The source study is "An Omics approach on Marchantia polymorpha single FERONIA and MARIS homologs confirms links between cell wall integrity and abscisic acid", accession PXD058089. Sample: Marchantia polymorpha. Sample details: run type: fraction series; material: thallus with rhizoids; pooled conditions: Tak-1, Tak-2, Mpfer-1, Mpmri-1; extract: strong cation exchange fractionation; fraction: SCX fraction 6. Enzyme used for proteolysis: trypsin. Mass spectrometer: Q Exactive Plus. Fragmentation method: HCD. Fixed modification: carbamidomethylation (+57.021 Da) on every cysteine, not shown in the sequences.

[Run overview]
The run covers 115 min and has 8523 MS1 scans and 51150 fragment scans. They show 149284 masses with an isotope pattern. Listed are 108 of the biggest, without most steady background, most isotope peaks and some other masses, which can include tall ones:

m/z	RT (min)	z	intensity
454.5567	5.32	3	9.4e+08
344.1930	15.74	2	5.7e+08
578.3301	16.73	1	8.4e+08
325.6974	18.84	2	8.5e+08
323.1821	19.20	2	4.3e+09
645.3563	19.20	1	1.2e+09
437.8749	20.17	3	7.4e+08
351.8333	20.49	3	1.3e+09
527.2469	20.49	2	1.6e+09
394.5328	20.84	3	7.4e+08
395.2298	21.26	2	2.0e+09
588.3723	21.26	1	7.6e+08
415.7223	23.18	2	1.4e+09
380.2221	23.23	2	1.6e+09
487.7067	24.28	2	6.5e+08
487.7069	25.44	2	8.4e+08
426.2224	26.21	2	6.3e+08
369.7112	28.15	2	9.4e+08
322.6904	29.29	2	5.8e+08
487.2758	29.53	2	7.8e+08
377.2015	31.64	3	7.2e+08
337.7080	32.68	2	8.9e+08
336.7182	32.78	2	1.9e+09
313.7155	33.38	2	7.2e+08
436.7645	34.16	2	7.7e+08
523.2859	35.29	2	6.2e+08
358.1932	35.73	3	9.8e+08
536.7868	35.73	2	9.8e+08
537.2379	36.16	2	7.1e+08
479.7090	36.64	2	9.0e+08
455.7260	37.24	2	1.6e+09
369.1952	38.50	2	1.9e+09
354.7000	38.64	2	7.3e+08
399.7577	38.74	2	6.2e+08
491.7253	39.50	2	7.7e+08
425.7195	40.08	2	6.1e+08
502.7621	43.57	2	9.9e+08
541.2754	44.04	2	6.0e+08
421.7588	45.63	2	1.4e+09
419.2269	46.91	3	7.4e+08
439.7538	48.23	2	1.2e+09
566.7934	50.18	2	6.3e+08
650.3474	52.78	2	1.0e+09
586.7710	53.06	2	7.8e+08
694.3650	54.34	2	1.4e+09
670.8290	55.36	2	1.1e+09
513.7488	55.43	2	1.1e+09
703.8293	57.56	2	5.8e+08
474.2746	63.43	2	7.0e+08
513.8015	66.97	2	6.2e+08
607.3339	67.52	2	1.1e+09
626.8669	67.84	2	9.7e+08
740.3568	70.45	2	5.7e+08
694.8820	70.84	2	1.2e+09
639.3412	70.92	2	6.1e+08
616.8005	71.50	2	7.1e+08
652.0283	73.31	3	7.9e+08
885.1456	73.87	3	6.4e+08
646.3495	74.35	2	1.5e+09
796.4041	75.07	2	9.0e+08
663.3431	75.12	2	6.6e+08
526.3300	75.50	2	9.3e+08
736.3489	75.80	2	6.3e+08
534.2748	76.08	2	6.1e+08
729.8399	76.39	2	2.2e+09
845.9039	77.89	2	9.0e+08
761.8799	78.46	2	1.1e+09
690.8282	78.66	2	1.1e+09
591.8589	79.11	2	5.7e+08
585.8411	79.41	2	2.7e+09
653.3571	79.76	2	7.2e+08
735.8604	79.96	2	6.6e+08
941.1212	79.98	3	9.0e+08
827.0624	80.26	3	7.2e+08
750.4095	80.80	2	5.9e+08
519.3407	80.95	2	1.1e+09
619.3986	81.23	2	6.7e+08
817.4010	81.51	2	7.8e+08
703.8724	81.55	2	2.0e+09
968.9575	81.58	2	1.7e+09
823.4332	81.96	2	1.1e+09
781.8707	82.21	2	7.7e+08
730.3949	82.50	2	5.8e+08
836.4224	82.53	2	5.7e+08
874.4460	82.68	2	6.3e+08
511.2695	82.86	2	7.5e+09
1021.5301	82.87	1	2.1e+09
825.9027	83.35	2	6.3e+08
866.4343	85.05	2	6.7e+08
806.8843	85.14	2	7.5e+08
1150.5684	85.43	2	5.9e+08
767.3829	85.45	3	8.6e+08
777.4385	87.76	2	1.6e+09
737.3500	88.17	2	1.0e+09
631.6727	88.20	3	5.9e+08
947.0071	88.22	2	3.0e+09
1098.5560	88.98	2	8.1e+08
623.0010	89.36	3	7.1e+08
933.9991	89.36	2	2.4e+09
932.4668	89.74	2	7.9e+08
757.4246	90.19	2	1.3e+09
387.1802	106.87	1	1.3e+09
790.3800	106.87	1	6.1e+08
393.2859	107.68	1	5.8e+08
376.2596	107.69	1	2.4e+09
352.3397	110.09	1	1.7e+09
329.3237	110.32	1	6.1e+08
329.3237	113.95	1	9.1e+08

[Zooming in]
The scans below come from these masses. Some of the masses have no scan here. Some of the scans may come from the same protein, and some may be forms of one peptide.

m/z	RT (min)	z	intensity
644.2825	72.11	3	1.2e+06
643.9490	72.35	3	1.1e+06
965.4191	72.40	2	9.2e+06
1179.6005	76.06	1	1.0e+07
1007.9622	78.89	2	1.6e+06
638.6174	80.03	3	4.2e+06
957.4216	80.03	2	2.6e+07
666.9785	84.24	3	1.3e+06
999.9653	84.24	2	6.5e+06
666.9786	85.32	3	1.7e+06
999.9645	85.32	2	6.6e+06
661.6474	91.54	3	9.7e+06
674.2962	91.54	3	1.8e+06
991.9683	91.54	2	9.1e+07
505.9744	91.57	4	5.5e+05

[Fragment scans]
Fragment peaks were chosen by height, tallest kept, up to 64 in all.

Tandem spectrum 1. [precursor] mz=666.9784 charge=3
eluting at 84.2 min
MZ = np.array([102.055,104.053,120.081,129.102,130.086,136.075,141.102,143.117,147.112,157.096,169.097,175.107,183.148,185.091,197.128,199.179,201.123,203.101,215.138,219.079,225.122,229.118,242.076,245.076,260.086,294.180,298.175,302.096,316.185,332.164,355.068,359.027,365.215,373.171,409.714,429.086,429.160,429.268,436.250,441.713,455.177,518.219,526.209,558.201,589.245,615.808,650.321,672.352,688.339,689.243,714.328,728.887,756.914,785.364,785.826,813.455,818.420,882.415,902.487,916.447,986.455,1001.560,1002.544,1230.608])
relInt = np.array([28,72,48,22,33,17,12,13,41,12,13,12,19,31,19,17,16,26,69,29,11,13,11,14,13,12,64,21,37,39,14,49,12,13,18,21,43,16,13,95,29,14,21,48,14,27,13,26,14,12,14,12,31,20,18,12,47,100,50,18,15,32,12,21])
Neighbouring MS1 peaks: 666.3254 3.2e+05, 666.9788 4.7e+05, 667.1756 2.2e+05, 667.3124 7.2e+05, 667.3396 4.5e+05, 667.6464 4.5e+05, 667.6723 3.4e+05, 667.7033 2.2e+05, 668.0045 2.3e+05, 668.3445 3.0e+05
Possible peptides: {"TTILPSEDEMPAMM[Oxidation]AAFK": "60%", "TTILPSEDEMPAM[Oxidation]MAAFK": "35%"}
The fragments leave the site open.
From: Aminotransferase class I/classII large domain-containing protein (AXG93_4689s1670, A0A176WKI5)
Peak labels for the first candidate: 102.055 imm. E | 104.053 imm. M | 120.081 imm. F | 129.102 y1-H2O | 130.086 y1-NH3 | 147.112 y1 | 175.107 a2 | 185.091 b2-H2O | 203.101 b2 | 294.180 y2 | 298.175 b3-H2O | 316.185 b3 | 365.215 y3 | 409.714 y8-CH4SO^2 | 429.160 internal PSED | 429.268 b4 | 436.250 y4 | 441.713 y8^2 | 558.201 internal PSEDE | 589.245 internal PAMM[Oxidation]AA | 689.243 internal PSEDEM | 714.328 y6 | 785.364 y7 | 785.826 y14^2 | 818.420 y8-CH4SO | 882.415 y8 | 986.455 b9

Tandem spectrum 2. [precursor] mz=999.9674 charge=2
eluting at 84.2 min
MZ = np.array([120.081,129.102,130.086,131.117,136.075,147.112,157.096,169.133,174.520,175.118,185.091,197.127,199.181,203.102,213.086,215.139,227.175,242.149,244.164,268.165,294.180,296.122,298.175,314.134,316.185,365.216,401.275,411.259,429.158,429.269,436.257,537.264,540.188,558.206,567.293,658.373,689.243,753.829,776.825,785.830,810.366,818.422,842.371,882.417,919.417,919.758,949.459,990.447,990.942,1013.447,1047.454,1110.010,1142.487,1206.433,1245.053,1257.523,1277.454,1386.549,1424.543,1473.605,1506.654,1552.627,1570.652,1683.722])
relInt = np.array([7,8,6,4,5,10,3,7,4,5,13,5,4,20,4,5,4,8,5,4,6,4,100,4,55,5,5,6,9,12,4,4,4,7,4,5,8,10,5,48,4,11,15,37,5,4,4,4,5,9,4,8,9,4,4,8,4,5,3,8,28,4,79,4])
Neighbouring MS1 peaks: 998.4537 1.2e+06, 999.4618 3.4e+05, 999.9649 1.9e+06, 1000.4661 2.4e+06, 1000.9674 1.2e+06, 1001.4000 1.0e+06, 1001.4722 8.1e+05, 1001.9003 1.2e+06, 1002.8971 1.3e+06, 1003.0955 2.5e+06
Possible peptides: {"TTILPSEDEMPAM[Oxidation]MAAFK": "95%"}
From: Aminotransferase class I/classII large domain-containing protein (AXG93_4689s1670, A0A176WKI5)
Peak labels: 120.081 imm. F | 129.102 y1-H2O | 130.086 y1-NH3 | 147.112 y1 | 185.091 b2-H2O | 197.127 internal TI-H2O | 199.181 internal IL-CO | 203.102 b2 | 215.139 internal TI | 227.175 internal IL | 294.180 y2 | 296.122 internal PSE-H2O | 298.175 b3-H2O | 314.134 internal PSE | 316.185 b3 | 365.216 y3 | 401.275 a4 | 411.259 b4-H2O | 429.158 internal PSED | 429.269 b4 | 436.257 y4 | 567.293 y5 | 689.243 internal PSEDEM | 753.829 y14-CH4SO^2 | 776.825 y14-H2O^2 | 785.830 y14^2 | 810.366 y15-CH4SO^2 | 818.422 y8-CH4SO | 842.371 y15^2 | 882.417 y8 | 949.459 y9-CH4SO | 1013.447 y9 | 1257.523 y11 | 1473.605 y13 | 1506.654 y14-CH4SO | 1552.627 y14-H2O | 1570.652 y14 | 1683.722 y15

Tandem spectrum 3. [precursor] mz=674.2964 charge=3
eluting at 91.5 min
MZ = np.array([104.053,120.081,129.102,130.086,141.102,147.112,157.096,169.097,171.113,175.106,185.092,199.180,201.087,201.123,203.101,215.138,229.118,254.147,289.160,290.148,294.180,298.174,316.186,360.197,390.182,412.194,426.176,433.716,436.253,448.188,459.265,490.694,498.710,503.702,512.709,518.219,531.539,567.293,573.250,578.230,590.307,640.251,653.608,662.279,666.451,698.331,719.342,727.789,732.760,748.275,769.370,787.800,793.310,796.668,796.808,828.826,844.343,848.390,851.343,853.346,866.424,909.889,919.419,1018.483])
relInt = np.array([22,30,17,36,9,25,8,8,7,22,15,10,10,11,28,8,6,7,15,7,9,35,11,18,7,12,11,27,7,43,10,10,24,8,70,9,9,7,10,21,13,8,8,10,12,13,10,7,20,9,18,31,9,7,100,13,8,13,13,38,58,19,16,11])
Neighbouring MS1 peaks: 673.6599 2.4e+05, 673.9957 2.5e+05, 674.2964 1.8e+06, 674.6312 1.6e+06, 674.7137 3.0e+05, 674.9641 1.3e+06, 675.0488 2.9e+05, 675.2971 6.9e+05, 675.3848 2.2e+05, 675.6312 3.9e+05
Compared with scan 2, the neutral mass is about 21.95 Da heavier. Shared peaks include that scan's b2, b3, y1, y2, y4 and y5. Moved by the same mass, divided by the ion's charge: scan 2's y14^2 to 796.808, y15^2 to 853.346.
Possible peptides: {"TTILPSEDEMPAMMAAFK plus a calcium ion in place of two protons (+37.947 Da), site not determined": "90%"}
From: Aminotransferase class I/classII large domain-containing protein (AXG93_4689s1670, A0A176WKI5)
Peak labels: 104.053 imm. M | 120.081 imm. F | 129.102 y1-H2O | 130.086 y1-NH3 | 141.102 internal PA-CO | 147.112 y1 | 169.097 internal PA | 175.106 a2 | 185.092 b2-H2O | 203.101 b2 | 215.138 internal TI | 290.148 internal AAF | 294.180 y2 | 298.174 b3-H2O | 316.186 b3 | 433.716 y8^2 | 436.253 y4 | 567.293 y5 | 573.250 internal PAMMAA | 698.331 y6 | 748.275 y13^2 | 769.370 y7 | 787.800 y14-H2O^2 | 796.808 y14^2 | 844.343 y15-H2O^2 | 853.346 y15^2 | 866.424 y8 | 909.889 y16^2

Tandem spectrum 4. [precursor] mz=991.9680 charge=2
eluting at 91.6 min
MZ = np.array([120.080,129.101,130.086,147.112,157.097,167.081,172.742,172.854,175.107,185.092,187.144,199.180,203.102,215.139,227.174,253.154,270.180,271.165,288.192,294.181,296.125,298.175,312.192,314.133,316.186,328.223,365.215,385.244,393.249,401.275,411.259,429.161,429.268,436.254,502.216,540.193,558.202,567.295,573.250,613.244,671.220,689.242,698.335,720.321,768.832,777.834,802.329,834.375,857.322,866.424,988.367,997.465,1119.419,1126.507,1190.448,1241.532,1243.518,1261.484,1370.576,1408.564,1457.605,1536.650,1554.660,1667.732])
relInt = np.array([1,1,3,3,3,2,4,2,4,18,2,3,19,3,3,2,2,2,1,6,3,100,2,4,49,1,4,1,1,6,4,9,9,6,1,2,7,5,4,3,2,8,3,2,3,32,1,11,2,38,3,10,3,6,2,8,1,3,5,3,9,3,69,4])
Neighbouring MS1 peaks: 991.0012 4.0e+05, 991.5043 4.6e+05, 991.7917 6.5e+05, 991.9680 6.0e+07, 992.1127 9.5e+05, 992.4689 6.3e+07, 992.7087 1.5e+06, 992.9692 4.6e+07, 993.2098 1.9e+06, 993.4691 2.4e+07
Against scan 2, the neutral mass is about 16.00 Da lighter. Recurring here: that scan's b2, b3, b4, y1, y2, y3, y4 and y5. Shifted by that mass: scan 2's y8 to 866.424, y9 to 997.465, y11 to 1241.532, y13 to 1457.605, y14 to 1554.660.
Possible peptides: {"TTILPSEDEMPAMMAAFK": "99%"}
From: Aminotransferase class I/classII large domain-containing protein (AXG93_4689s1670, A0A176WKI5)
Peak labels: 120.080 imm. F | 129.101 y1-H2O | 130.086 y1-NH3 | 147.112 y1 | 175.107 a2 | 185.092 b2-H2O | 187.144 internal TI-CO | 199.180 internal IL-CO | 203.102 b2 | 215.139 internal TI | 227.174 internal IL | 288.192 a3 | 294.181 y2 | 296.125 internal PSE-H2O | 298.175 b3-H2O | 314.133 internal PSE | 316.186 b3 | 328.223 internal TIL | 365.215 y3 | 401.275 a4 | 411.259 b4-H2O | 429.161 internal PSED | 429.268 b4 | 436.254 y4 | 502.216 internal PAMMA | 558.202 internal PSEDE | 567.295 y5 | 573.250 internal PAMMAA | 689.242 internal PSEDEM | 698.335 y6 | 768.832 y14-H2O^2 | 777.834 y14^2 | 834.375 y15^2 | 866.424 y8 | 997.465 y9 | 1126.507 y10 | 1241.532 y11 | 1370.576 y12 | 1457.605 y13 | 1536.650 y14-H2O | 1554.660 y14 | 1667.732 y15

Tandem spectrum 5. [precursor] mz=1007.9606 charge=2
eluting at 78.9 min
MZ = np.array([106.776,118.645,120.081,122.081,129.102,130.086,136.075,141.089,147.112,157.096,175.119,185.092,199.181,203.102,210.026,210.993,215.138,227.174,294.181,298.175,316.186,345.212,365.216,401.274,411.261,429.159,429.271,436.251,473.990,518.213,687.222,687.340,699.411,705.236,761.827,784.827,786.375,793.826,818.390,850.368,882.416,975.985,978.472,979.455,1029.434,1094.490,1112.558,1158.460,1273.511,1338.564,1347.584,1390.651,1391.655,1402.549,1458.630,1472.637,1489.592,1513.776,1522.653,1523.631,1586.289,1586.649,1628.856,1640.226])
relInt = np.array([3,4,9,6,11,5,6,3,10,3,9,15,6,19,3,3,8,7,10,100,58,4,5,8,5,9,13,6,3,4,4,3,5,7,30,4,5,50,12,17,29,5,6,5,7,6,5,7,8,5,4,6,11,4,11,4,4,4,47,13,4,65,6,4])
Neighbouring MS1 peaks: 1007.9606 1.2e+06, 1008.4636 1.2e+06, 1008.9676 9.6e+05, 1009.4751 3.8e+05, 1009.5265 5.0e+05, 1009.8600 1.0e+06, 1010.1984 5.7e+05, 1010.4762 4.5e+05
Possible peptides: {"TTILPSEDEM[Oxidation]PAM[Oxidation]MAAFK": "50%", "TTILPSEDEM[Oxidation]PAMM[Oxidation]AAFK": "50%"}
The fragments leave the site open.
From: Aminotransferase class I/classII large domain-containing protein (AXG93_4689s1670, A0A176WKI5)
Peak labels for the first candidate: 120.081 imm. F | 129.102 y1-H2O | 130.086 y1-NH3 | 147.112 y1 | 185.092 b2-H2O | 199.181 internal IL-CO | 203.102 b2 | 215.138 internal TI | 227.174 internal IL | 294.181 y2 | 298.175 b3-H2O | 316.186 b3 | 365.216 y3 | 401.274 a4 | 411.261 b4-H2O | 429.159 internal PSED | 429.271 b4 | 436.251 y4 | 705.236 internal PSEDEM[Oxidation] | 761.827 y14-CH4SO^2 | 784.827 y14-H2O^2 | 793.826 y14^2 | 850.368 y15^2 | 882.416 y8 | 1029.434 y9 | 1094.490 y10-CH4SO | 1273.511 y11 | 1338.564 y12-CH4SO | 1402.549 y12 | 1489.592 y13 | 1522.653 y14-CH4SO | 1586.649 y14

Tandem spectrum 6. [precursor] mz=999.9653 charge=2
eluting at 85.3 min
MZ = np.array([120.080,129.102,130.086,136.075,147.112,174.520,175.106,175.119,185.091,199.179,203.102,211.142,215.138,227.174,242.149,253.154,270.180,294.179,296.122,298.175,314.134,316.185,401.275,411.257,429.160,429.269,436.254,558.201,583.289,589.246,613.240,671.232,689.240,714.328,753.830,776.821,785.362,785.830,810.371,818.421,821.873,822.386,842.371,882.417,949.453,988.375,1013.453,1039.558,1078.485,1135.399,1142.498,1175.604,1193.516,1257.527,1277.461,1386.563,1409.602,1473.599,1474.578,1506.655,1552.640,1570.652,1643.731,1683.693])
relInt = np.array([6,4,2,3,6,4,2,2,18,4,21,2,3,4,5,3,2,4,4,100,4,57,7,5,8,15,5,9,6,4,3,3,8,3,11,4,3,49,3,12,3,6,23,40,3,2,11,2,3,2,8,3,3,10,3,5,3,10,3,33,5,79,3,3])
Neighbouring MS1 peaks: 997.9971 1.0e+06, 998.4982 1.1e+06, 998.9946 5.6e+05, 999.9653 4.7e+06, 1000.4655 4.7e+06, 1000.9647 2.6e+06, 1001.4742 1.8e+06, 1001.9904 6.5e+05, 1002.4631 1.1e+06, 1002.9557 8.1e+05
The same precursor as scan 2. A modification may sit on another residue here, which would move the fragments between the two sites. The peaks in common include that scan's y4, y8, y9, y11, y13, y14, y14^2 and y15^2.
Possible peptides: {"TTILPSEDEMPAMM[Oxidation]AAFK": "98%"}
From: Aminotransferase class I/classII large domain-containing protein (AXG93_4689s1670, A0A176WKI5)
Peak labels: 120.080 imm. F | 129.102 y1-H2O | 130.086 y1-NH3 | 147.112 y1 | 175.106 a2 | 185.091 b2-H2O | 199.179 internal IL-CO | 203.102 b2 | 211.142 internal LP | 215.138 internal TI | 227.174 internal IL | 294.179 y2 | 296.122 internal PSE-H2O | 298.175 b3-H2O | 314.134 internal PSE | 316.185 b3 | 401.275 a4 | 411.257 b4-H2O | 429.160 internal PSED | 429.269 b4 | 436.254 y4 | 558.201 internal PSEDE | 583.289 y5 | 589.246 internal PAMM[Oxidation]AA | 689.240 internal PSEDEM | 714.328 y6 | 753.830 y14-CH4SO^2 | 776.821 y14-H2O^2 | 785.362 y7 | 785.830 y14^2 | 810.371 y15-CH4SO^2 | 818.421 y8-CH4SO | 842.371 y15^2 | 882.417 y8 | 949.453 y9-CH4SO | 1013.453 y9 | 1142.498 y10 | 1257.527 y11 | 1386.563 y12 | 1409.602 y13-CH4SO | 1473.599 y13 | 1506.655 y14-CH4SO | 1552.640 y14-H2O | 1570.652 y14

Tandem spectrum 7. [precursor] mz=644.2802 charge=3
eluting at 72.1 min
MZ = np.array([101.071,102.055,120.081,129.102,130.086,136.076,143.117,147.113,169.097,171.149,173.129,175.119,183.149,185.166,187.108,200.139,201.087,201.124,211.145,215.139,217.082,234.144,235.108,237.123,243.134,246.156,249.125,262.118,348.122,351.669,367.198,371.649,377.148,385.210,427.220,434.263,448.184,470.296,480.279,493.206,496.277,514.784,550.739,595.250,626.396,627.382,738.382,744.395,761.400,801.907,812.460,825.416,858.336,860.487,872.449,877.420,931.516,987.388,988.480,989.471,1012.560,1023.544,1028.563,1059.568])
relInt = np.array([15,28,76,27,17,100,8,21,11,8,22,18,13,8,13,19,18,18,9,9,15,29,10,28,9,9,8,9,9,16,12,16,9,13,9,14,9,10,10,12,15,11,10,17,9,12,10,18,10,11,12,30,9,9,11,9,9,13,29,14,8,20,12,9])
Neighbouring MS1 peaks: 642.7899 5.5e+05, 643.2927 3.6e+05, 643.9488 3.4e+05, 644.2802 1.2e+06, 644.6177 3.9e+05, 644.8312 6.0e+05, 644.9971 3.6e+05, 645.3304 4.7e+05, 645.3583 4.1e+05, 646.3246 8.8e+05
Possible peptides: {"FNDAFM[Oxidation]AEYSNQYVSK selected as M+1": "90%"}
From: Aminotransferase class I/classII large domain-containing protein (AXG93_4689s1670, A0A176WKI5)
Peak labels: 101.071 imm. Q | 102.055 imm. E | 120.081 imm. F | 129.102 y1-H2O | 130.086 y1-NH3 | 136.076 imm. Y | 147.113 y1 | 234.144 y2 | 262.118 b2 | 348.122 internal M[Oxidation]AE | 377.148 b3 | 448.184 b4 | 493.206 internal YSNQ | 496.277 y4 | 550.739 y9-NH3^2 | 595.250 b5 | 738.382 y6 | 825.416 y7 | 988.480 y8

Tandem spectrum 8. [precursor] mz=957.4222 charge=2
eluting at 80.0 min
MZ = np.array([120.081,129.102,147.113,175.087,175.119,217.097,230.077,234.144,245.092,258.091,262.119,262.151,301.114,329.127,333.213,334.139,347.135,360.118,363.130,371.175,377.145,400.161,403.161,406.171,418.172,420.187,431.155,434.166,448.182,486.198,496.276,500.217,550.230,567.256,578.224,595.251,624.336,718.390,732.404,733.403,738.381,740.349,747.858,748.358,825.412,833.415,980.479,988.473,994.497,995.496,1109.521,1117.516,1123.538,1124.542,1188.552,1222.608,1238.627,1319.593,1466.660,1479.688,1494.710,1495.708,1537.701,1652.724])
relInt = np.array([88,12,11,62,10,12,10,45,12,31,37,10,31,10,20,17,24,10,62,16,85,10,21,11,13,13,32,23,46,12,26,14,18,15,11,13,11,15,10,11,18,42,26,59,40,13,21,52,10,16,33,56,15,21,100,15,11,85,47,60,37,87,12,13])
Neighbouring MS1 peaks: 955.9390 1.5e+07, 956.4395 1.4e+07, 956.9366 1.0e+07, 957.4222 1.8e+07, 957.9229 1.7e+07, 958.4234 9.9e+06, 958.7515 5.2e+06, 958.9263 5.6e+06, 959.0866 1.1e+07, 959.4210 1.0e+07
Possible peptides: {"FNDAFMAEYSNQYVSK": "99%"}
From: Aminotransferase class I/classII large domain-containing protein (AXG93_4689s1670, A0A176WKI5)
Peak labels: 120.081 imm. F | 129.102 y1-H2O | 147.113 y1 | 230.077 internal ND | 234.144 y2 | 245.092 b2-NH3 | 262.119 b2 | 301.114 internal NDA | 333.213 y3 | 334.139 internal DAF | 360.118 b3-NH3 | 377.145 b3 | 406.171 internal NQY | 420.187 a4 | 431.155 b4-NH3 | 448.182 b4 | 496.276 y4 | 567.256 a5 | 578.224 b5-NH3 | 595.251 b5 | 624.336 y5 | 738.381 y6 | 825.412 y7 | 988.473 y8 | 1117.516 y9 | 1188.552 y10 | 1319.593 y11 | 1466.660 y12 | 1537.701 y13 | 1652.724 y14

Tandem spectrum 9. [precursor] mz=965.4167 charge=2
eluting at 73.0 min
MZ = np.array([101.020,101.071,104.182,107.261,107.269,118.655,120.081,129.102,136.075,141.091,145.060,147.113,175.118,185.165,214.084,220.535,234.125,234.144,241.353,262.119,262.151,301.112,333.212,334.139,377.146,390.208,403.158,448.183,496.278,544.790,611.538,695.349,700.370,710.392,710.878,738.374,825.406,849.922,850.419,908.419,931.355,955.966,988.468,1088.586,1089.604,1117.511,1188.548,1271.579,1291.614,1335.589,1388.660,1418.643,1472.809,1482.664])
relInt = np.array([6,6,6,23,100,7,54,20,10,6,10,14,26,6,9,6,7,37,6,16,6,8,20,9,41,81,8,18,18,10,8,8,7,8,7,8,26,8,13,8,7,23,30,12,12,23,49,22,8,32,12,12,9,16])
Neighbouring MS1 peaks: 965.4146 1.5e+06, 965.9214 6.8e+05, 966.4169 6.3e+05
Against scan 8, the neutral mass is about 15.99 Da heavier. Shared peaks include that scan's y2, y3, y4, y6, y7, y8, y9 and y10. Shifted by that mass: scan 8's y11 to 1335.589, y12 to 1482.664.
Possible peptides: {"FNDAFM[Oxidation]AEYSNQYVSK": "99%"}
From: Aminotransferase class I/classII large domain-containing protein (AXG93_4689s1670, A0A176WKI5)
Peak labels: 101.071 imm. Q | 120.081 imm. F | 129.102 y1-H2O | 136.075 imm. Y | 147.113 y1 | 234.125 a2 | 234.144 y2 | 262.119 b2 | 301.112 internal NDA | 333.212 y3 | 334.139 internal DAF | 377.146 b3 | 448.183 b4 | 496.278 y4 | 738.374 y6 | 825.406 y7 | 988.468 y8 | 1117.511 y9 | 1188.548 y10 | 1335.589 y11 | 1482.664 y12

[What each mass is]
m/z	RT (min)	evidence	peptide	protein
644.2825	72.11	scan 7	FNDAFM[Oxidation]AEYSNQYVSK selected as M+1	Aminotransferase class I/classII large domain-containing protein (A0A176WKI5)
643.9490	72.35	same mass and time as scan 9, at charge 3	FNDAFM[Oxidation]AEYSNQYVSK	Aminotransferase class I/classII large domain-containing protein (A0A176WKI5)
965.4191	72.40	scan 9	FNDAFM[Oxidation]AEYSNQYVSK	Aminotransferase class I/classII large domain-containing protein (A0A176WKI5)
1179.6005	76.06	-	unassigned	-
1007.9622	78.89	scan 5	TTILPSEDEM[Oxidation]PAM[Oxidation]MAAFK (site uncertain)	Aminotransferase class I/classII large domain-containing protein (A0A176WKI5)
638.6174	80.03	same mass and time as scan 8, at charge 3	FNDAFMAEYSNQYVSK	Aminotransferase class I/classII large domain-containing protein (A0A176WKI5)
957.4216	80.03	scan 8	FNDAFMAEYSNQYVSK	Aminotransferase class I/classII large domain-containing protein (A0A176WKI5)
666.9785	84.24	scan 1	TTILPSEDEMPAMM[Oxidation]AAFK (site uncertain)	Aminotransferase class I/classII large domain-containing protein (A0A176WKI5)
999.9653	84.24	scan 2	TTILPSEDEMPAM[Oxidation]MAAFK	Aminotransferase class I/classII large domain-containing protein (A0A176WKI5)
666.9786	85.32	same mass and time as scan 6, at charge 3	TTILPSEDEMPAMM[Oxidation]AAFK	Aminotransferase class I/classII large domain-containing protein (A0A176WKI5)
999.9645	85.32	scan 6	TTILPSEDEMPAMM[Oxidation]AAFK	Aminotransferase class I/classII large domain-containing protein (A0A176WKI5)
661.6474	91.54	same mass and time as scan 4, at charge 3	TTILPSEDEMPAMMAAFK	Aminotransferase class I/classII large domain-containing protein (A0A176WKI5)
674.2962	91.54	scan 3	TTILPSEDEMPAMMAAFK with a calcium ion in place of two protons (+37.947 Da) (unlocalised)	Aminotransferase class I/classII large domain-containing protein (A0A176WKI5)
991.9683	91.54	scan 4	TTILPSEDEMPAMMAAFK	Aminotransferase class I/classII large domain-containing protein (A0A176WKI5)
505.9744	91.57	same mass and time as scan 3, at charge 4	TTILPSEDEMPAMMAAFK with a calcium ion in place of two protons (+37.947 Da); the site is not settled	Aminotransferase class I/classII large domain-containing protein (A0A176WKI5)

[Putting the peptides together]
- Scans 1, 2, 3, 4, 5, 6, 7, 8 and 9: 2 peptides of Aminotransferase class I/classII large domain-containing protein (AXG93_4689s1670, A0A176WKI5). These scans cover residues 446-463 and 465-480 of its 481 residues.